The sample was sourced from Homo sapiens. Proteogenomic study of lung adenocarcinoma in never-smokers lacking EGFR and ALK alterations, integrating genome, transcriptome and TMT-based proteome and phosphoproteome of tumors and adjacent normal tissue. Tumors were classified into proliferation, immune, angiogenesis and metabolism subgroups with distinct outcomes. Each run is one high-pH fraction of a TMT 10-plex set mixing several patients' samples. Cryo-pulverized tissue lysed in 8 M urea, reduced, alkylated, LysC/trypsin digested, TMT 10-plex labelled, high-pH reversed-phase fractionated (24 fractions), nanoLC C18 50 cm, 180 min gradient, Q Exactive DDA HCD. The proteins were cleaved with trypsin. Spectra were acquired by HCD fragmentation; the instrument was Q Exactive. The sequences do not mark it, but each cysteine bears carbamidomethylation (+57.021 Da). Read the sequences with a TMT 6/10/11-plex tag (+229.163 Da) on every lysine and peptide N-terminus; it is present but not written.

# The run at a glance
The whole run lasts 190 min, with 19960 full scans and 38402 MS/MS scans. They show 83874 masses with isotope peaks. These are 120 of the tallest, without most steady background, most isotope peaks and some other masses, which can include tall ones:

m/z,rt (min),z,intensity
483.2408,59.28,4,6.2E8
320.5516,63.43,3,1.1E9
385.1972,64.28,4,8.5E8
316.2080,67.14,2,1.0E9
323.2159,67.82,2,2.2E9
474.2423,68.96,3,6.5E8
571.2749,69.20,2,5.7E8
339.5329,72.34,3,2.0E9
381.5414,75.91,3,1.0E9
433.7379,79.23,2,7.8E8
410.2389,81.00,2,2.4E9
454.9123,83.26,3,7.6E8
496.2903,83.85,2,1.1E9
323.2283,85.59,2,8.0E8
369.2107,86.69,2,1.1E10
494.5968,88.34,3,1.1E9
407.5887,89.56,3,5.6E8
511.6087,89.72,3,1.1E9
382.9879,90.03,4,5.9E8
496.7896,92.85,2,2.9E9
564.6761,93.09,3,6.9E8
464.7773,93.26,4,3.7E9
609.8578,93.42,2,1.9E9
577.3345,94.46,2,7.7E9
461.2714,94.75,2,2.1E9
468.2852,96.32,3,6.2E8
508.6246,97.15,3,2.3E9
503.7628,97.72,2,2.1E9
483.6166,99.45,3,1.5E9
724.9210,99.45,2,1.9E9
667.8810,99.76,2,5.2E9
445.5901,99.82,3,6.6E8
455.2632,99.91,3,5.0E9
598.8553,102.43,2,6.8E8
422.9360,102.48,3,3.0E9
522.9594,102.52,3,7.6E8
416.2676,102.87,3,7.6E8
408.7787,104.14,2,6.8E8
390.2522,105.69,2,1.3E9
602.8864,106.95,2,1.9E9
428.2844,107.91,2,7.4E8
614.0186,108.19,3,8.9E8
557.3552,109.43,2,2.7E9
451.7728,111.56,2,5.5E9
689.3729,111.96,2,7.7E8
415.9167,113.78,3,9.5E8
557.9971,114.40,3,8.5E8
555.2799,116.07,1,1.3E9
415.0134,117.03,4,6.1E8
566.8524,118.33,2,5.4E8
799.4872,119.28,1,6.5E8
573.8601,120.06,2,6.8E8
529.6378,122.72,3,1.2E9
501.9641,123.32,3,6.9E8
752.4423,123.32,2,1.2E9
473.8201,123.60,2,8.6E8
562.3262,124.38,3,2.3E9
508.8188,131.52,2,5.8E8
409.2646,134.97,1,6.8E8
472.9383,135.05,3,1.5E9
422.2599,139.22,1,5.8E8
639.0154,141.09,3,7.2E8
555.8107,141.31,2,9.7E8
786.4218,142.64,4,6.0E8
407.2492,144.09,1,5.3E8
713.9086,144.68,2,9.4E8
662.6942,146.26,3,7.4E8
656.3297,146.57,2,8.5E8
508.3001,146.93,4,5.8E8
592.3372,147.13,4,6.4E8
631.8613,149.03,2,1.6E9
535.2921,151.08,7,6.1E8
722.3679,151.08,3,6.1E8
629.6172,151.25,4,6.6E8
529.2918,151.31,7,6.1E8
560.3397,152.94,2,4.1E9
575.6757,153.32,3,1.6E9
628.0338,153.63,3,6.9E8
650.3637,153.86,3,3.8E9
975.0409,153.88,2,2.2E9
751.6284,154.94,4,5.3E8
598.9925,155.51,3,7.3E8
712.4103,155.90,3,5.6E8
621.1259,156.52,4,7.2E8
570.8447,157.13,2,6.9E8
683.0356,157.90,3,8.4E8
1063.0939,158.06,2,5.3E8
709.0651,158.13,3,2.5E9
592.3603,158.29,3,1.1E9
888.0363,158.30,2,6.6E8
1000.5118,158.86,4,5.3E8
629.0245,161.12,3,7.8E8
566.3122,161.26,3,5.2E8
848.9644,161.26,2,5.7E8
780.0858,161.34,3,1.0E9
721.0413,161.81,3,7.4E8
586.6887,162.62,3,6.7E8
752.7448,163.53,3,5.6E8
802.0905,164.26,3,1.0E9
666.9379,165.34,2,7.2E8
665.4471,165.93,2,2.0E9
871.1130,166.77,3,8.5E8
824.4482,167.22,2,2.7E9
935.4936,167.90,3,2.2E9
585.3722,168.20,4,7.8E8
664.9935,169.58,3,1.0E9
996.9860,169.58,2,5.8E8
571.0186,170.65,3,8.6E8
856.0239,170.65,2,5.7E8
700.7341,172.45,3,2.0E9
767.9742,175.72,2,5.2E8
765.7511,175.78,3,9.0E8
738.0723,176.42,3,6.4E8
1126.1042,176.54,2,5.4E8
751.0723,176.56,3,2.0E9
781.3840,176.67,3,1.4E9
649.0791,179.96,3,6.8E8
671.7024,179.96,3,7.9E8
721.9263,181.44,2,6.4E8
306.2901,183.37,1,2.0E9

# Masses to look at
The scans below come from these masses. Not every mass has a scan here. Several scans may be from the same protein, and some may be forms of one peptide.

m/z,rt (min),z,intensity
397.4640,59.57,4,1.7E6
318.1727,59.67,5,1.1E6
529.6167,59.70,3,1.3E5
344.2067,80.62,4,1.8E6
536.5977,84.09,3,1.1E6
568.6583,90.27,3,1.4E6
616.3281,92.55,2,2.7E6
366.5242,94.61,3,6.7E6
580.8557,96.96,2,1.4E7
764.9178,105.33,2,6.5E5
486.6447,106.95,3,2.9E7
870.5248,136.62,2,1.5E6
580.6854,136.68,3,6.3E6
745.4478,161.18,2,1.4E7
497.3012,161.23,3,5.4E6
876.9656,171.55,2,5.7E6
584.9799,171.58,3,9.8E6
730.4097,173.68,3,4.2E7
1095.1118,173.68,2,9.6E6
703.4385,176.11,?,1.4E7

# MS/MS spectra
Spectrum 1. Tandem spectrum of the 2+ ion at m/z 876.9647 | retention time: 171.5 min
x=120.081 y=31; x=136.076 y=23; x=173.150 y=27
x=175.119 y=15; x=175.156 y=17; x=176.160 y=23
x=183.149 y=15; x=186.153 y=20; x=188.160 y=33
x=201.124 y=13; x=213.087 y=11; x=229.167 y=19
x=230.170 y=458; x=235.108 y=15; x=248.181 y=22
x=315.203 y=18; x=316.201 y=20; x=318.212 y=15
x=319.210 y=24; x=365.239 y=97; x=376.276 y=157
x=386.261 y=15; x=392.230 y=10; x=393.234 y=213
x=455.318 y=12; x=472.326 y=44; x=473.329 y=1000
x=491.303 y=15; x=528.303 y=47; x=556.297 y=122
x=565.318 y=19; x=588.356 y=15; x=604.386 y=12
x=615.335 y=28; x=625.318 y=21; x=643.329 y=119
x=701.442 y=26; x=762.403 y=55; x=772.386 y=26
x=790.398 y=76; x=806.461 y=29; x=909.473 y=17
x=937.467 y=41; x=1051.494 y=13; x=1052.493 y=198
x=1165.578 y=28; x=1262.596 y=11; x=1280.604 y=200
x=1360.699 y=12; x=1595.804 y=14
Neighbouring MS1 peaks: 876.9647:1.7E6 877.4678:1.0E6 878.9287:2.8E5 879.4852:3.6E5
Peak labels: {"376.276": "y1 +K", "473.329": "y2 +P", "588.356": "y3 +D", "701.442": "y4 +L", "1360.699": "y9", "393.234": "b1 +Y", "556.297": "b2 +Y", "643.329": "b3 +S", "790.398": "b4 +F", "937.467": "b5 +F", "1052.493": "b6 +D", "1165.578": "b7 +L", "1280.604": "b8 +D", "455.318": "y2-H2O", "625.318": "b3-H2O", "772.386": "b4-H2O", "1262.596": "b8-H2O", "365.239": "a1", "528.303": "a2", "615.335": "a3", "762.403": "a4", "909.473": "a5", "213.087": "internal-DP", "235.108": "internal-SF", "120.081": "imm. F", "136.076": "imm. Y", "230.170": "whole tag"}
Best candidate: YYSFFDLDPK (near certain)
From: Fermitin family homolog 3 (FERMT3, Q86UX7)

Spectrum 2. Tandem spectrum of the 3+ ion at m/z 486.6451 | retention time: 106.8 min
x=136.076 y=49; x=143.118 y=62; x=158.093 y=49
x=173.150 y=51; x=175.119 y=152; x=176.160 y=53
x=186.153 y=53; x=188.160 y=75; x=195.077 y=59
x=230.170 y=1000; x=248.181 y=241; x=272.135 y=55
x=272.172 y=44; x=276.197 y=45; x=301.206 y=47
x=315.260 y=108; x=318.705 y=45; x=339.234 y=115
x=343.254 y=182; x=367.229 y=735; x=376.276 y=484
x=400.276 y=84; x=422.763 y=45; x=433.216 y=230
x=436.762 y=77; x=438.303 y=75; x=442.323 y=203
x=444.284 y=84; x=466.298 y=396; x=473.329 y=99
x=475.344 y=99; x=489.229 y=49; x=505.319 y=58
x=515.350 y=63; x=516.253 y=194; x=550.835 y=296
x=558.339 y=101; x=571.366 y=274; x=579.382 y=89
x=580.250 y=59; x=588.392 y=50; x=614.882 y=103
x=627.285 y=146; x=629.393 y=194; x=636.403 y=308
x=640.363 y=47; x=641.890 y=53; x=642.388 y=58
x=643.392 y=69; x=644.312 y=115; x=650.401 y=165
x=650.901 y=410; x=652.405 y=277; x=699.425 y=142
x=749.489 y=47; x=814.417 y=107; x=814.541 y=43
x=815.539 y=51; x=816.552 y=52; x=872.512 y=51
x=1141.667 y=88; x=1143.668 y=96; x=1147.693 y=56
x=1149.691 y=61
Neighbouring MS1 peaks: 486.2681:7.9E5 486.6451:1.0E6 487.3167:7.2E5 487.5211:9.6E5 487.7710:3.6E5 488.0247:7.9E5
Peak labels: {"376.276": "y1 +K", "444.284": "y5 2+", "558.339": "y7 2+ +VE", "343.254": "b1 +I", "442.323": "b2 +V", "571.366": "b3 +E", "699.425": "b4 +Q", "515.350": "y2-NH3", "629.393": "y3-NH3", "315.260": "a1", "230.170": "whole tag"}
Best candidate: IVEQINRK (very likely)
From: Fermitin family homolog 3 (FERMT3, Q86UX7)

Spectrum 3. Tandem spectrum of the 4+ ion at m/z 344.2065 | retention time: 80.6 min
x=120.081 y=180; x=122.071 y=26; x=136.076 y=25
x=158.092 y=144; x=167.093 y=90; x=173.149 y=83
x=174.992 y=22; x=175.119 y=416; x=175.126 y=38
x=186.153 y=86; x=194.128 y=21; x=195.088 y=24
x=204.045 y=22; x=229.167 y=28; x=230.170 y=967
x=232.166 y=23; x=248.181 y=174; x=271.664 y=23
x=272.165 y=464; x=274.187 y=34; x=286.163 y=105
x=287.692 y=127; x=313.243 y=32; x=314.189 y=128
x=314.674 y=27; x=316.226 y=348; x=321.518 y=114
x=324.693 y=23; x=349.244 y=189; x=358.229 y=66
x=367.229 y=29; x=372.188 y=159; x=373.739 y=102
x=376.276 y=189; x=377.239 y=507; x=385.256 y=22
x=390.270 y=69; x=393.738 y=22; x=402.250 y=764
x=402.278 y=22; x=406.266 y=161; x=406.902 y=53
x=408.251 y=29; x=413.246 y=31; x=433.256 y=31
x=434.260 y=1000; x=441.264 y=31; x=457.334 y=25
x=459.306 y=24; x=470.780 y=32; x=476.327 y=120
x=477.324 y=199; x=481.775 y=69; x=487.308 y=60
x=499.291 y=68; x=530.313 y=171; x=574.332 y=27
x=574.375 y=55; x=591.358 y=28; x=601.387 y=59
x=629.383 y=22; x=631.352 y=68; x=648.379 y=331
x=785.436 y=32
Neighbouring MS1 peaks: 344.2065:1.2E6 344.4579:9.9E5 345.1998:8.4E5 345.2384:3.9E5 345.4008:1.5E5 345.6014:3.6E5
Peak labels: {"175.119": "y1 +R", "274.187": "y2 +V", "316.226": "y3 2+ +K", "373.739": "y4 2+ +D", "402.250": "y5 2+ +G", "470.780": "y6 2+ +H", "314.189": "y6 3+", "499.291": "y7 2+ +G", "377.239": "b1 +F", "434.260": "b2 +G", "286.163": "b3 2+ +H", "314.674": "b4 2+ +G", "372.188": "b5 2+ +D", "158.092": "y1-NH3", "393.738": "y5-NH3 2+", "349.244": "a1", "406.266": "a2", "167.093": "internal-GH-CO", "195.088": "internal-GH", "457.334": "internal-KV", "530.313": "internal-GDK", "629.383": "internal-GDKV", "120.081": "imm. F", "230.170": "whole tag"}
Best candidate: FGHGDKVR (near certain)
From: Complement C2 (C2, P06681)

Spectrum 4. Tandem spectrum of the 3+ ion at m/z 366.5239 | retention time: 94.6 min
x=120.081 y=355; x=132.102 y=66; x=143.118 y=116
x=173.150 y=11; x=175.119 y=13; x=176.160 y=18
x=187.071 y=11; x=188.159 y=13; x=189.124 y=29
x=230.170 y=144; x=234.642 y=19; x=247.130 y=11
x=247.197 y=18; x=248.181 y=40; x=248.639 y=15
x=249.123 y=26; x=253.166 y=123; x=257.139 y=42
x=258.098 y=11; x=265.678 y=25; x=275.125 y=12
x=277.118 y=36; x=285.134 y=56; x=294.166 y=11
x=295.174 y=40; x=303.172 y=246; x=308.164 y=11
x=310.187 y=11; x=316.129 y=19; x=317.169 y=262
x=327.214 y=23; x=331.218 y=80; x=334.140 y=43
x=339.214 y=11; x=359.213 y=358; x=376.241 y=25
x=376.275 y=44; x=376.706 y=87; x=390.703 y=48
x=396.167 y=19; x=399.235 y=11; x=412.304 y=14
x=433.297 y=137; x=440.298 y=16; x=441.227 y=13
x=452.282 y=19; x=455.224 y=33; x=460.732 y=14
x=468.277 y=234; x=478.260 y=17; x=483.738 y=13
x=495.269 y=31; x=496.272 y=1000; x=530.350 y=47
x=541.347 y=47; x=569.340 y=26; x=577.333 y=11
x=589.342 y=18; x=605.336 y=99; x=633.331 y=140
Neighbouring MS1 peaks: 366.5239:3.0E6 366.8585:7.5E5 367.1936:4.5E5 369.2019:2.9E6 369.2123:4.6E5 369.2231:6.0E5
Peak labels: {"132.102": "y1 +I", "189.124": "y2 +G", "359.213": "b1 +E", "496.272": "b2 +H", "248.639": "b2 2+", "633.331": "b3 +H", "317.169": "b3 2+", "390.703": "b4 2+ +F", "455.224": "b5 2+ +E", "483.738": "b6 2+ +G", "478.260": "b2-H2O", "308.164": "b3-H2O 2+", "331.218": "a1", "468.277": "a2", "605.336": "a3", "187.071": "internal-EG", "247.130": "internal-HH-CO", "249.123": "internal-FE-CO", "257.139": "internal-HF-CO", "275.125": "internal-HH", "277.118": "internal-FE", "285.134": "internal-HF", "316.129": "internal-FEG-H2O", "334.140": "internal-FEG", "120.081": "imm. F", "230.170": "whole tag"}
Best candidate: EHHFEGI (very likely)
From: Aldo-keto reductase family 7 member A3 (AKR7A3, O95154) (or a close relative)

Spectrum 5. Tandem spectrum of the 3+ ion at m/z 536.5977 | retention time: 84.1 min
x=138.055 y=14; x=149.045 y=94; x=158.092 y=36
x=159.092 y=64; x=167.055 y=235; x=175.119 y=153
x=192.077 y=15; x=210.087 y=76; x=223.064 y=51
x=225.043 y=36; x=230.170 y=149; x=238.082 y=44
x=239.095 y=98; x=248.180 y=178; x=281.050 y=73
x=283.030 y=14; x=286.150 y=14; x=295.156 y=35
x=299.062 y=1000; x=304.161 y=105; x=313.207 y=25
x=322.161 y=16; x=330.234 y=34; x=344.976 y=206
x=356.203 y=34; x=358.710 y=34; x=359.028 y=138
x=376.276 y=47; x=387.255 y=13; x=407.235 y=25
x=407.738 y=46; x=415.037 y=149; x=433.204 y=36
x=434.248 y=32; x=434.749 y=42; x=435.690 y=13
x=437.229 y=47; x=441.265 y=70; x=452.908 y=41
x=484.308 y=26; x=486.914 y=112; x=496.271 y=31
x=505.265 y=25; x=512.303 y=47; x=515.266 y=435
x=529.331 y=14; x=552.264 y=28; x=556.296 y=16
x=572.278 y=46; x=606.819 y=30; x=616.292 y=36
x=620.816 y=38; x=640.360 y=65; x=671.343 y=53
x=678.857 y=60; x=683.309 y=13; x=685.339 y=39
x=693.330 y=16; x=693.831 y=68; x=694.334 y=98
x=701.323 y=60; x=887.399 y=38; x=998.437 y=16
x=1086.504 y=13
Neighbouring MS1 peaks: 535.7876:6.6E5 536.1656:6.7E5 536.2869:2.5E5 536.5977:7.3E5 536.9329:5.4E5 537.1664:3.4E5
Peak labels: {"175.119": "y1 +R", "304.161": "y2 +E", "433.204": "y3 +E", "295.156": "y4 2+ +R", "552.264": "y8 2+", "616.292": "y9 2+ +Q", "505.265": "b2 +M(ox)Q", "158.092": "y1-NH3", "286.150": "y2-H2O", "572.278": "y4-NH3", "701.323": "y5-NH3", "887.399": "y6-NH3", "1086.504": "y8-NH3", "441.265": "b2-CH4SO", "512.303": "b3-CH4SO", "640.360": "b4-CH4SO", "515.266": "precursor-CH4SO 3+", "159.092": "imm. W", "230.170": "whole tag"}
Best candidate: M(ox)QAQWEREER (very likely)
From: Scaffold attachment factor B1 (SAFB, Q15424)

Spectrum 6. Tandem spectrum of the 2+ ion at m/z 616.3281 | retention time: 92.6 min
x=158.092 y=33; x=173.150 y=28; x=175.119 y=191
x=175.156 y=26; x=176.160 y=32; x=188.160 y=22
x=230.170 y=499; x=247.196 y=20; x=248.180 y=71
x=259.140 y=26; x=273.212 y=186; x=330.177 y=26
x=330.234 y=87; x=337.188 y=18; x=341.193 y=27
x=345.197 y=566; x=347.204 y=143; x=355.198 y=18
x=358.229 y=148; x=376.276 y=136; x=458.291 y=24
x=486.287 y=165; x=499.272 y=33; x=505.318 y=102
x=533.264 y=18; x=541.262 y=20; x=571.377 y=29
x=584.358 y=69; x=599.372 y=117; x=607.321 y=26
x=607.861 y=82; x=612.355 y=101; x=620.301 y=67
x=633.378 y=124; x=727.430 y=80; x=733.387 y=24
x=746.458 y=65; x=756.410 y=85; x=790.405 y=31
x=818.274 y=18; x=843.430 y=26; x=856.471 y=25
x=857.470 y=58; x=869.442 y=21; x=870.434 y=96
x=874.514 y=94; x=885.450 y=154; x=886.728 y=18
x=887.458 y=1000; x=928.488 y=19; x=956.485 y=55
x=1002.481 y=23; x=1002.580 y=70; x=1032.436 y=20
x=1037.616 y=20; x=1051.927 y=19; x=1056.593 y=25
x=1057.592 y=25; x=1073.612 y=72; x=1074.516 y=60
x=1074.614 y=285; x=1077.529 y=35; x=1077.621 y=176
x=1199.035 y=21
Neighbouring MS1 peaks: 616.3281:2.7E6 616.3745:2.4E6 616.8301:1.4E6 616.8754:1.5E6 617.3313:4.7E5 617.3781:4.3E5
Peak labels: {"175.119": "y1 +R", "347.204": "y3 +AT", "533.264": "y5 +GE", "620.301": "y6 +S", "733.387": "y7 +I", "790.405": "y8 +G", "887.458": "y9 +P", "345.197": "b1 +D", "499.272": "b3 +PG", "612.355": "b4 +I", "756.410": "b6 +SG", "885.450": "b7 +E", "956.485": "b8 +A", "158.092": "y1-NH3", "259.140": "y2-NH3", "330.177": "y3-NH3", "869.442": "y9-H2O", "870.434": "y9-NH3", "584.358": "a4", "928.488": "a8", "607.321": "precursor-H2O 2+", "355.198": "internal-PGIS", "541.262": "internal-PGISGE", "230.170": "whole tag"}
Best candidate: DPGISGEATR (near certain)
From: Serine/threonine-protein kinase MRCK gamma (CDC42BPG, Q6DT37)

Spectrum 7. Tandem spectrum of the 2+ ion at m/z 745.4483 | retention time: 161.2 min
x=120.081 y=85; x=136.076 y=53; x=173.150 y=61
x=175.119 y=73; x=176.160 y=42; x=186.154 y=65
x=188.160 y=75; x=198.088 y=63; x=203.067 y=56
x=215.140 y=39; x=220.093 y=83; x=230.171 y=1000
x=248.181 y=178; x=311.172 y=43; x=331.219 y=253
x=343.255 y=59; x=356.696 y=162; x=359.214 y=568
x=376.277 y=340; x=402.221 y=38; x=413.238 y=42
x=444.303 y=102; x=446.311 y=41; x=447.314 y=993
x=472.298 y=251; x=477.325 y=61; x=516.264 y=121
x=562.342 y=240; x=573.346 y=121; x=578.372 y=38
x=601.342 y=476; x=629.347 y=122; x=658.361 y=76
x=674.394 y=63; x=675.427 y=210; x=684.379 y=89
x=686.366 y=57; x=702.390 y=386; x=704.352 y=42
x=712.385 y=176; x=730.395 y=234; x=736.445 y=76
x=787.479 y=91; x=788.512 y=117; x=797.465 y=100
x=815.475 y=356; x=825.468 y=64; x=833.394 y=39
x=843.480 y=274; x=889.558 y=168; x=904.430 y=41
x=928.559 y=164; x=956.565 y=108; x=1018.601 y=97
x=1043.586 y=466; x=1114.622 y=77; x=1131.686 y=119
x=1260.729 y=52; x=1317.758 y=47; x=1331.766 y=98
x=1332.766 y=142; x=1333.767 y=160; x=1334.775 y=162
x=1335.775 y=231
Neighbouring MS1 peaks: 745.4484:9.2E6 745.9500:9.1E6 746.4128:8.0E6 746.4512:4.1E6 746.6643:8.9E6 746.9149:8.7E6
Peak labels: {"376.277": "y1 +K", "447.314": "y2 +A", "562.342": "y3 +D", "675.427": "y4 +L", "788.512": "y5 +L", "889.558": "y6 +T", "1018.601": "y7 +E", "1131.686": "y8 +L", "359.214": "b1 +E", "472.298": "b2 +L", "601.342": "b3 +E", "702.390": "b4 +T", "815.475": "b5 +L", "928.559": "b6 +L", "1043.586": "b7 +D", "1114.622": "b8 +A", "684.379": "b4-H2O", "797.465": "b5-H2O", "331.219": "a1", "444.303": "a2", "573.346": "a3", "674.394": "a4", "787.479": "a5", "736.445": "precursor-H2O 2+", "215.140": "internal-TL", "413.238": "internal-LLDA", "230.171": "whole tag"}
Best candidate: ELETLLDAK (near certain)
From: Guanylate-binding protein 5 (GBP5, Q96PP8)

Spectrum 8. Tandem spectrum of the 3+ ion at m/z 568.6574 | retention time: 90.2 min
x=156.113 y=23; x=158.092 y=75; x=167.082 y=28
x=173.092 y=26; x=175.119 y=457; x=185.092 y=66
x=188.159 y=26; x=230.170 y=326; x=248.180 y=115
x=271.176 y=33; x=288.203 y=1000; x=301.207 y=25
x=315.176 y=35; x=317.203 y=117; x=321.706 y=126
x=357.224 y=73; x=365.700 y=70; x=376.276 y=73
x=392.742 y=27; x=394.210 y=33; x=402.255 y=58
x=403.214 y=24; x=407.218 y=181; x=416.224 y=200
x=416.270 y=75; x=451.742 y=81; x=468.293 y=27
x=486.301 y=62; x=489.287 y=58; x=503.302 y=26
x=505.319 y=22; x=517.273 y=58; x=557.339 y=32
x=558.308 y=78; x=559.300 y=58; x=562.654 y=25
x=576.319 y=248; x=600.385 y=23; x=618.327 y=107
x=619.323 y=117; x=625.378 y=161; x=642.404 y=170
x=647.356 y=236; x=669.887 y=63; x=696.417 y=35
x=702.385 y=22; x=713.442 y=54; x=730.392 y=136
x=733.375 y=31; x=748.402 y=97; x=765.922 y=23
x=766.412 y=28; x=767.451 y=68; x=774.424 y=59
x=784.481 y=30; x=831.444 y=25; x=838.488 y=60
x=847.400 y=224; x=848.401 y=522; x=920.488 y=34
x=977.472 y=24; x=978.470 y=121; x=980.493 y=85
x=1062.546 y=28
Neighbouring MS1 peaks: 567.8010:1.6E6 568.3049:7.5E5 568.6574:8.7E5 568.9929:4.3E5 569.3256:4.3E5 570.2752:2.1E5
Peak labels: {"175.119": "y1 +R", "642.404": "y5", "321.706": "y5 2+", "713.442": "y6 +A", "357.224": "y6 2+", "784.481": "y7 +A", "392.742": "y7 2+", "702.385": "y14 2+", "301.207": "b1 +A", "402.255": "b2 +T", "489.287": "b3 +S", "576.319": "b4 +S", "647.356": "b5 +A", "748.402": "b6 +T", "920.488": "b8 +TA", "158.092": "y1-NH3", "625.378": "y5-NH3", "696.417": "y6-NH3", "767.451": "y7-NH3", "838.488": "y8-NH3", "558.308": "b4-H2O", "730.392": "b6-H2O", "831.444": "b7-H2O", "562.654": "precursor-H2O 3+", "468.293": "internal-PTLR", "230.170": "whole tag"}
Best candidate: ATSSATTAAAPTLRR (near certain)
From: Uncharacterized protein C19orf47 (C19orf47, Q8N9M1)
Likely co-fragmented peptide: SVSDNDIR/2 at m/z 567.80, with y2 288.203, b2 416.270, b3 503.302, y4 517.273, b4 618.327, b6 847.400

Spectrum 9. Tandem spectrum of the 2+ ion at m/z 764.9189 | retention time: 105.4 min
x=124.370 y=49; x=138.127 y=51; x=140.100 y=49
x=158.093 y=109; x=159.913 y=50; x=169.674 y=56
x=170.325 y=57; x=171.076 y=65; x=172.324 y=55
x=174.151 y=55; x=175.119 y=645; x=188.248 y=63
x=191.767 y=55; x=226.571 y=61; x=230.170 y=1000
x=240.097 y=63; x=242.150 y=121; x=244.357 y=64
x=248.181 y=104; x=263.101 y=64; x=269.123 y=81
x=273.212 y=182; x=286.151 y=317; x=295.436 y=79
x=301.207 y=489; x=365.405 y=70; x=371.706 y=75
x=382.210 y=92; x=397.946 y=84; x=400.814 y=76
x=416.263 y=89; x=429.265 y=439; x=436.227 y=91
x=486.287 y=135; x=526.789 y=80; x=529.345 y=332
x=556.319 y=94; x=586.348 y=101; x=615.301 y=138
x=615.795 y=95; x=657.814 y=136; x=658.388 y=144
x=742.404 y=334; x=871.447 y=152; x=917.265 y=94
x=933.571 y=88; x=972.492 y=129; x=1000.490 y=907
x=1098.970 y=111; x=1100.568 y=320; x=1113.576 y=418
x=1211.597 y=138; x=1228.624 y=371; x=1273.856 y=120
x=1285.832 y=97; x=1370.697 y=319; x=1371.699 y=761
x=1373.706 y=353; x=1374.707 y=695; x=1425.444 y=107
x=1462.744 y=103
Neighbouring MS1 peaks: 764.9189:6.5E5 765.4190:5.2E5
Peak labels: {"175.119": "y1 +R", "416.263": "y3 +LQ", "529.345": "y4 +L", "658.388": "y5 +E", "1100.568": "y9", "1228.624": "y10 +Q", "301.207": "b1 +A", "429.265": "b2 +Q", "486.287": "b3 +G", "742.404": "b5 +QQ", "871.447": "b6 +E", "1000.490": "b7 +E", "1113.576": "b8 +L", "158.093": "y1-NH3", "286.151": "y2-NH3", "1211.597": "y10-NH3", "273.212": "a1", "972.492": "a7", "242.150": "internal-LQ", "230.170": "whole tag"}
Best candidate: AQGQQEELLQR (near certain)
From: Serine/threonine-protein kinase MRCK gamma (CDC42BPG, Q6DT37)

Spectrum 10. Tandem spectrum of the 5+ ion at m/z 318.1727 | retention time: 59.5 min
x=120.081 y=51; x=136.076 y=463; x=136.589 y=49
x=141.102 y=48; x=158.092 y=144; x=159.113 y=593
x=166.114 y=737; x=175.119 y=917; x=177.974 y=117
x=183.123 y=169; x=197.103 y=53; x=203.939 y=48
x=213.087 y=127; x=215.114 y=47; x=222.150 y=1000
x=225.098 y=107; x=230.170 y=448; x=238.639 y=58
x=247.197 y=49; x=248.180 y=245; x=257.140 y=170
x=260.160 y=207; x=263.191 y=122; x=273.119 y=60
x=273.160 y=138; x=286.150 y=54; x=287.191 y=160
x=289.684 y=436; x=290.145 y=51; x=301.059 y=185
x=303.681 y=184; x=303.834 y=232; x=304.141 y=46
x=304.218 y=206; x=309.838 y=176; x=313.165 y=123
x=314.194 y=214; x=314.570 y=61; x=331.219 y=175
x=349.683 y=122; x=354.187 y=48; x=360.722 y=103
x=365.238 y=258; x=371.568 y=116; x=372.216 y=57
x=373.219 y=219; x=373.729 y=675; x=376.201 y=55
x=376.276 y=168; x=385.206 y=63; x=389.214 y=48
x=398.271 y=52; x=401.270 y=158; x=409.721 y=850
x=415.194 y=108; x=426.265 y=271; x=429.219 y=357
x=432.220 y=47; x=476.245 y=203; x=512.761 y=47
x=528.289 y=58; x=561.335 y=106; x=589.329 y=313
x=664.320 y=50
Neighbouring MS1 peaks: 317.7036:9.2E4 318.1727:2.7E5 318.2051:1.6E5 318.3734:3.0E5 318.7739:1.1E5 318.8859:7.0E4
Peak labels: {"175.119": "y1 +R", "331.219": "y2 +R", "166.114": "y2 2+", "273.160": "y4 2+ +VD", "385.206": "y6 2+ +HS", "257.140": "y6 3+", "197.103": "y8 5+ +PD", "287.191": "b1 +G", "222.150": "b2 2+ +R", "303.681": "b3 2+ +Y", "409.721": "b5 2+ +PD", "158.092": "y1-NH3", "314.194": "y2-NH3", "429.219": "y3-NH3", "215.114": "y3-NH3 2+", "528.289": "y4-NH3", "376.201": "y6-H2O 2+", "426.265": "b2-NH3", "589.329": "b3-NH3", "512.761": "b7-H2O 2+", "314.570": "precursor-H2O 5+", "213.087": "internal-PD", "225.098": "internal-HS", "136.076": "imm. Y", "230.170": "whole tag"}
Best candidate: GRYPDHSVDRR (near certain)
From: Scaffold attachment factor B1 (SAFB, Q15424)

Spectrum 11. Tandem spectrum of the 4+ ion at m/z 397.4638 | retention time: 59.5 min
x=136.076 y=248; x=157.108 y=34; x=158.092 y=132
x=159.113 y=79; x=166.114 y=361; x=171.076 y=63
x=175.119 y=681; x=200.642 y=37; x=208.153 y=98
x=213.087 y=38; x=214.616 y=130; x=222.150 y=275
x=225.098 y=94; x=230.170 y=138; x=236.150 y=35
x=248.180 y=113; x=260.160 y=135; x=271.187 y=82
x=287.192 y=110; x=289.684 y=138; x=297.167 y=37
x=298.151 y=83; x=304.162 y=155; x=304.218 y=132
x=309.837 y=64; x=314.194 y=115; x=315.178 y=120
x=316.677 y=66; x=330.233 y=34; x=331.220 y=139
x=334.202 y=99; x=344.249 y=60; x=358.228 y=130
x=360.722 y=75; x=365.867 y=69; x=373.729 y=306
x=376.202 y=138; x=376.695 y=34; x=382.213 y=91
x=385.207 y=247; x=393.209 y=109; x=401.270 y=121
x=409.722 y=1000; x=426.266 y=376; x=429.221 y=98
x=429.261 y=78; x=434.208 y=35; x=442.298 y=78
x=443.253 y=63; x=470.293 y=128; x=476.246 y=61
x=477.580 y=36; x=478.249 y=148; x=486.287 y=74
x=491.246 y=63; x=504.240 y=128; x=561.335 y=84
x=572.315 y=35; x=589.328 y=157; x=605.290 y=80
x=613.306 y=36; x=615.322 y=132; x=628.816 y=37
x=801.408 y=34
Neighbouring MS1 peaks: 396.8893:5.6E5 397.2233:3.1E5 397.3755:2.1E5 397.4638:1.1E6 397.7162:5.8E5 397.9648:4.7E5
Same neutral mass as scan 10, in a different charge state and at about the same time. The peaks in common include scan 10's b1, b2 2+, b5 2+, y1, y2, y2 2+ and y6 2+.
Peak labels: {"175.119": "y1 +R", "331.220": "y2 +R", "166.114": "y2 2+", "316.677": "y5 2+ +SVD", "385.207": "y6 2+ +H", "491.246": "y8 2+ +PD", "287.192": "b1 +G", "222.150": "b2 2+ +R", "409.722": "b5 2+ +YPD", "478.249": "b6 2+ +H", "628.816": "b9 2+ +SVD", "157.108": "y1-H2O", "158.092": "y1-NH3", "314.194": "y2-NH3", "429.221": "y3-NH3", "615.322": "y5-NH3", "376.202": "y6-H2O 2+", "376.695": "y6-NH3 2+", "434.208": "y7-NH3 2+", "426.266": "b2-NH3", "589.328": "b3-NH3", "801.408": "b5-NH3", "393.209": "precursor-NH3 4+", "213.087": "internal-PD", "225.098": "internal-HS", "136.076": "imm. Y", "230.170": "whole tag"}
Best candidate: GRYPDHSVDRR (near certain)
From: Scaffold attachment factor B1 (SAFB, Q15424)

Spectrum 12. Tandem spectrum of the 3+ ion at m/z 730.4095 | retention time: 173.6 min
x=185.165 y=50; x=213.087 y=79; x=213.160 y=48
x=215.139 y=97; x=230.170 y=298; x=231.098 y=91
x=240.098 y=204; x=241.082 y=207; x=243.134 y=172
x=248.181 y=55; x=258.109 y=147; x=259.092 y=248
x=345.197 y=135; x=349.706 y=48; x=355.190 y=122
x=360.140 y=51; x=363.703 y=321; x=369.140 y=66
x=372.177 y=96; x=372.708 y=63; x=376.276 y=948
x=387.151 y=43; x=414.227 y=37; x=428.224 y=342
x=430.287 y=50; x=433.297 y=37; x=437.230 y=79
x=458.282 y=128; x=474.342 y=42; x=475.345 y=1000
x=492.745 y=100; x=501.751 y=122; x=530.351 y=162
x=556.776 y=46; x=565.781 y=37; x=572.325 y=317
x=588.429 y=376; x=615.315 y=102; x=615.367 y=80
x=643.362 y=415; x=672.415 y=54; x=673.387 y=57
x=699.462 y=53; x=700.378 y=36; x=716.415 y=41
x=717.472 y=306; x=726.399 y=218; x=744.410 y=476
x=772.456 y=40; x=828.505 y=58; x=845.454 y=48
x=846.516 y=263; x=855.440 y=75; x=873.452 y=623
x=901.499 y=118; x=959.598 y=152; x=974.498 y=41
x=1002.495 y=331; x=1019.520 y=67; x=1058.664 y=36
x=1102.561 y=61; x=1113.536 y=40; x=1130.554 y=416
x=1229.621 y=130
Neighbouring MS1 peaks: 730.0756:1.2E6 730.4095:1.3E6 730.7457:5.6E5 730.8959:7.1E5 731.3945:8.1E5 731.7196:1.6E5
Peak labels: {"376.276": "y1 +K", "475.345": "y2 +V", "588.429": "y3 +I", "717.472": "y4 +E", "846.516": "y5 +E", "959.598": "y6 +L", "1058.664": "y7 +V", "345.197": "b1 +D", "458.282": "b2 +I", "572.325": "b3 +N", "643.362": "b4 +A", "744.410": "b5 +T", "873.452": "b6 +E", "1002.495": "b7 +E", "1130.554": "b8 +Q", "1229.621": "b9 +V", "699.462": "y4-H2O", "828.505": "y5-H2O", "726.399": "b5-H2O", "855.440": "b6-H2O", "1113.536": "b8-NH3", "430.287": "a2", "615.367": "a4", "716.415": "a5", "845.454": "a6", "974.498": "a7", "1102.561": "a8", "185.165": "internal-VL-CO", "213.087": "internal-TE-H2O", "213.160": "internal-VL", "215.139": "internal-LE-CO", "231.098": "internal-TE", "240.098": "internal-EQ-H2O", "241.082": "internal-EE-H2O", "243.134": "internal-LE", "258.109": "internal-EQ", "259.092": "internal-EE", "360.140": "internal-TEE", "369.140": "internal-EEQ-H2O", "372.177": "internal-LEE", "387.151": "internal-EEQ", "230.170": "whole tag"}
Best candidate: DINATEEQVLEEIVK as its M+1 isotope (near certain)
From: Acyl-CoA synthetase short-chain family member 3, mitochondrial (ACSS3, Q9H6R3)

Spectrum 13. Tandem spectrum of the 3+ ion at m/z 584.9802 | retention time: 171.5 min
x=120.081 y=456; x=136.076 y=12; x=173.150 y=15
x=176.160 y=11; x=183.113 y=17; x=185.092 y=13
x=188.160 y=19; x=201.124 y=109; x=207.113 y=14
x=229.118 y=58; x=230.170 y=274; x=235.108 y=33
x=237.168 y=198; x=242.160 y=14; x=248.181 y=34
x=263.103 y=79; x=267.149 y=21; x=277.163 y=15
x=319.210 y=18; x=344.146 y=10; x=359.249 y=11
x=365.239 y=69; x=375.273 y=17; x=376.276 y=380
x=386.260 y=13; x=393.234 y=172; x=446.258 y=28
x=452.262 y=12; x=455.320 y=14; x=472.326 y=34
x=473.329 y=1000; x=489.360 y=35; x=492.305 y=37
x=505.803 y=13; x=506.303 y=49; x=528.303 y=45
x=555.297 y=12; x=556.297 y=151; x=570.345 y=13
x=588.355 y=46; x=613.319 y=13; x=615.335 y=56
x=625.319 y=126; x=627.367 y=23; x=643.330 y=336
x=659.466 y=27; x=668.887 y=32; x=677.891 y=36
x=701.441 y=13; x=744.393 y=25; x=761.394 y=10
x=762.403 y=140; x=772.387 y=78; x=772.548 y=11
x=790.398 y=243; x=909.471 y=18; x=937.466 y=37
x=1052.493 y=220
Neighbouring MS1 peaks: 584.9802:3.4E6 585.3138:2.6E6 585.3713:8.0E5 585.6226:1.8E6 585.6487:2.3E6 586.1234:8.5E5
Same neutral mass as scan 1, at another charge and at about the same time. The peaks in common include that scan's b3, b4, b5, b6, y1, y2, y3 and y4.
Peak labels: {"376.276": "y1 +K", "473.329": "y2 +P", "237.168": "y2 2+", "588.355": "y3 +D", "701.441": "y4 +L", "393.234": "b1 +Y", "556.297": "b2 +Y", "643.330": "b3 +S", "790.398": "b4 +F", "937.466": "b5 +F", "1052.493": "b6 +D", "359.249": "y1-NH3", "455.320": "y2-H2O", "570.345": "y3-H2O", "625.319": "b3-H2O", "772.387": "b4-H2O", "365.239": "a1", "528.303": "a2", "615.335": "a3", "762.403": "a4", "909.471": "a5", "201.124": "internal-DL-CO", "207.113": "internal-SF-CO", "229.118": "internal-DL", "235.108": "internal-SF", "263.103": "internal-FD", "344.146": "internal-DLD", "120.081": "imm. F", "136.076": "imm. Y", "230.170": "whole tag"}
Best candidate: YYSFFDLDPK (near certain)
From: Fermitin family homolog 3 (FERMT3, Q86UX7)

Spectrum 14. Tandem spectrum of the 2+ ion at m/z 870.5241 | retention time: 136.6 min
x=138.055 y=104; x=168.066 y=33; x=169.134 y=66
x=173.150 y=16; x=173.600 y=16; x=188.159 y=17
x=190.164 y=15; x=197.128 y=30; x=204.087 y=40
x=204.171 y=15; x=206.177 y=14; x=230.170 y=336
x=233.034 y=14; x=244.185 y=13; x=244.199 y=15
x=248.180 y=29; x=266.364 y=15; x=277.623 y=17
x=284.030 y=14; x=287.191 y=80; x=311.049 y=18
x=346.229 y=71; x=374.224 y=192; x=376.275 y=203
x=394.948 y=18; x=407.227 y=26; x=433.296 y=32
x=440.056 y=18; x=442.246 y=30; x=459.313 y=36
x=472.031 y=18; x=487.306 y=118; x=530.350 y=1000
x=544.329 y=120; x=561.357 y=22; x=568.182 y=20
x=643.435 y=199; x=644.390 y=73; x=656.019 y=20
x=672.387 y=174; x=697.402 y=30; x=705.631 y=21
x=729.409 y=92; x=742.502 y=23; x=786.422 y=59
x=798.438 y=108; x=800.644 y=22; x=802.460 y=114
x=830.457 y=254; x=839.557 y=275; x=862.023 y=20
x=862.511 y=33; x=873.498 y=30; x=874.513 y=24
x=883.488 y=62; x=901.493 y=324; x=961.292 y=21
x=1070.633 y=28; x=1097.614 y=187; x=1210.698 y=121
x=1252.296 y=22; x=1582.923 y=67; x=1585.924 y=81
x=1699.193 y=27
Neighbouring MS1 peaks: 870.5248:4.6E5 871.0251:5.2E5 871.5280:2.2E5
Peak labels: {"376.275": "y1 +K", "433.296": "y2 +G", "530.350": "y3 +P", "643.435": "y4 +L", "742.502": "y5 +V", "839.557": "y6 +P", "287.191": "b1 +G", "374.224": "b2 +S", "487.306": "b3 +L", "544.329": "b4 +G", "672.387": "b5 +Q", "729.409": "b6 +G", "830.457": "b7 +T", "901.493": "b8 +A", "1097.614": "b10 +PV", "1210.698": "b11 +L", "883.488": "b8-H2O", "346.229": "a2", "459.313": "a3", "644.390": "a5", "802.460": "a7", "873.498": "a8", "169.134": "internal-PV-CO", "197.128": "internal-PV", "230.170": "whole tag"}
Best candidate: GSLGQGTAPVLPGK (near certain)
From: Treacle protein (TCOF1, Q13428)

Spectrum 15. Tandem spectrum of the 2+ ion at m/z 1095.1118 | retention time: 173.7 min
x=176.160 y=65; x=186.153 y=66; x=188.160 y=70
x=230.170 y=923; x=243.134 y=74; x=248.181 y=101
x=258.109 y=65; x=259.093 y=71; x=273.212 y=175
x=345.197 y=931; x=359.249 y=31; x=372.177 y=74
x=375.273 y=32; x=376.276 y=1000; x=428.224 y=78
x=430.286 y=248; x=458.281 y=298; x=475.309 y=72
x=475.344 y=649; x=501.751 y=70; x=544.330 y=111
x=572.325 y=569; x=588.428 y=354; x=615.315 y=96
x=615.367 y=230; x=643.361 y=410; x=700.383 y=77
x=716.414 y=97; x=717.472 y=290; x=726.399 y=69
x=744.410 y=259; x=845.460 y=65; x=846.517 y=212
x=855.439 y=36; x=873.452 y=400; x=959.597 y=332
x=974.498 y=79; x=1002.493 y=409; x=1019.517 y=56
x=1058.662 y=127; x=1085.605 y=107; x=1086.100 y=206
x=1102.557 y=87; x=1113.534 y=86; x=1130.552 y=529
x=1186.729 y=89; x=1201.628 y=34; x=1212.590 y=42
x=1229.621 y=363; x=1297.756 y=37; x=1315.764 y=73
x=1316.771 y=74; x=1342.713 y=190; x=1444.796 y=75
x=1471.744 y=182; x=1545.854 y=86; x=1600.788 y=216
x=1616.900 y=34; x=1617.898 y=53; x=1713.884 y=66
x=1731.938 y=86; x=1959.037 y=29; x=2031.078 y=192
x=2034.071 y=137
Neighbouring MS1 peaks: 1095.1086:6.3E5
Peak labels: {"376.276": "y1 +K", "475.344": "y2 +V", "588.428": "y3 +I", "717.472": "y4 +E", "846.517": "y5 +E", "959.597": "y6 +L", "1058.662": "y7 +V", "1186.729": "y8 +Q", "1315.764": "y9 +E", "1545.854": "y11 +TE", "1616.900": "y12 +A", "345.197": "b1 +D", "458.281": "b2 +I", "572.325": "b3 +N", "643.361": "b4 +A", "744.410": "b5 +T", "873.452": "b6 +E", "1002.493": "b7 +E", "1130.552": "b8 +Q", "1229.621": "b9 +V", "1342.713": "b10 +L", "1471.744": "b11 +E", "1600.788": "b12 +E", "1713.884": "b13 +I", "359.249": "y1-NH3", "1297.756": "y9-H2O", "726.399": "b5-H2O", "855.439": "b6-H2O", "1113.534": "b8-NH3", "1212.590": "b9-NH3", "430.286": "a2", "544.330": "a3", "615.367": "a4", "716.414": "a5", "845.460": "a6", "974.498": "a7", "1102.557": "a8", "1201.628": "a9", "1085.605": "precursor-H2O 2+", "1086.100": "precursor-NH3 2+", "243.134": "internal-LE", "258.109": "internal-EQ", "259.093": "internal-EE", "372.177": "internal-LEE", "230.170": "whole tag", "1316.771": "y9 13C", "1617.898": "y12 13C"}
Best candidate: DINATEEQVLEEIVK as its M+1 isotope (near certain)
From: Acyl-CoA synthetase short-chain family member 3, mitochondrial (ACSS3, Q9H6R3)

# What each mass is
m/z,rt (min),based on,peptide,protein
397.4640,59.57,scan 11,GRYPDHSVDRR,SAFB
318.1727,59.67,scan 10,GRYPDHSVDRR,SAFB
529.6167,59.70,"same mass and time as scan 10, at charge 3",GRYPDHSVDRR,SAFB
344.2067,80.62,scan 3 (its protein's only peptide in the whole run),FGHGDKVR,C2 (rests on one peptide)
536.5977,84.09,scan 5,M(ox)QAQWEREER,SAFB
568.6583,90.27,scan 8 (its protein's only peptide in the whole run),ATSSATTAAAPTLRR,C19orf47 (rests on one peptide)
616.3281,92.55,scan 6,DPGISGEATR,CDC42BPG
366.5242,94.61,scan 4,EHHFEGI,AKR7A3 (or a close relative)
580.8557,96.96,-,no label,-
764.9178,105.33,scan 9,AQGQQEELLQR,CDC42BPG
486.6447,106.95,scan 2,IVEQINRK,FERMT3
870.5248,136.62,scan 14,GSLGQGTAPVLPGK,TCOF1
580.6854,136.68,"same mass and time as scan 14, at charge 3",GSLGQGTAPVLPGK,TCOF1
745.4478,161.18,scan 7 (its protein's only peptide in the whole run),ELETLLDAK,GBP5 (rests on one peptide)
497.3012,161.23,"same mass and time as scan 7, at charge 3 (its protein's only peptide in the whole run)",ELETLLDAK,GBP5 (rests on one peptide)
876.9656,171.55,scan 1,YYSFFDLDPK,FERMT3
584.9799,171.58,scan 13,YYSFFDLDPK,FERMT3
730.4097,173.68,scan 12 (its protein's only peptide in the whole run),DINATEEQVLEEIVK as its M+1 isotope,ACSS3 (rests on one peptide)
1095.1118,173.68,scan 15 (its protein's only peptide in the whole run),DINATEEQVLEEIVK as its M+1 isotope,ACSS3 (rests on one peptide)
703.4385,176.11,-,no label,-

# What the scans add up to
- Scans 1, 2 and 13: 2 peptides of Fermitin family homolog 3 (FERMT3, Q86UX7). These scans cover residues 49-56 and 253-262 of its 667 residues.
- Scans 5, 10 and 11: 2 peptides of Scaffold attachment factor B1 (SAFB, Q15424). These scans cover residues 633-642 and 755-765 of its 915 residues.
- Scans 6 and 9: 2 peptides of Serine/threonine-protein kinase MRCK gamma (CDC42BPG, Q6DT37). These scans cover residues 515-525 and 828-837 of its 1551 residues.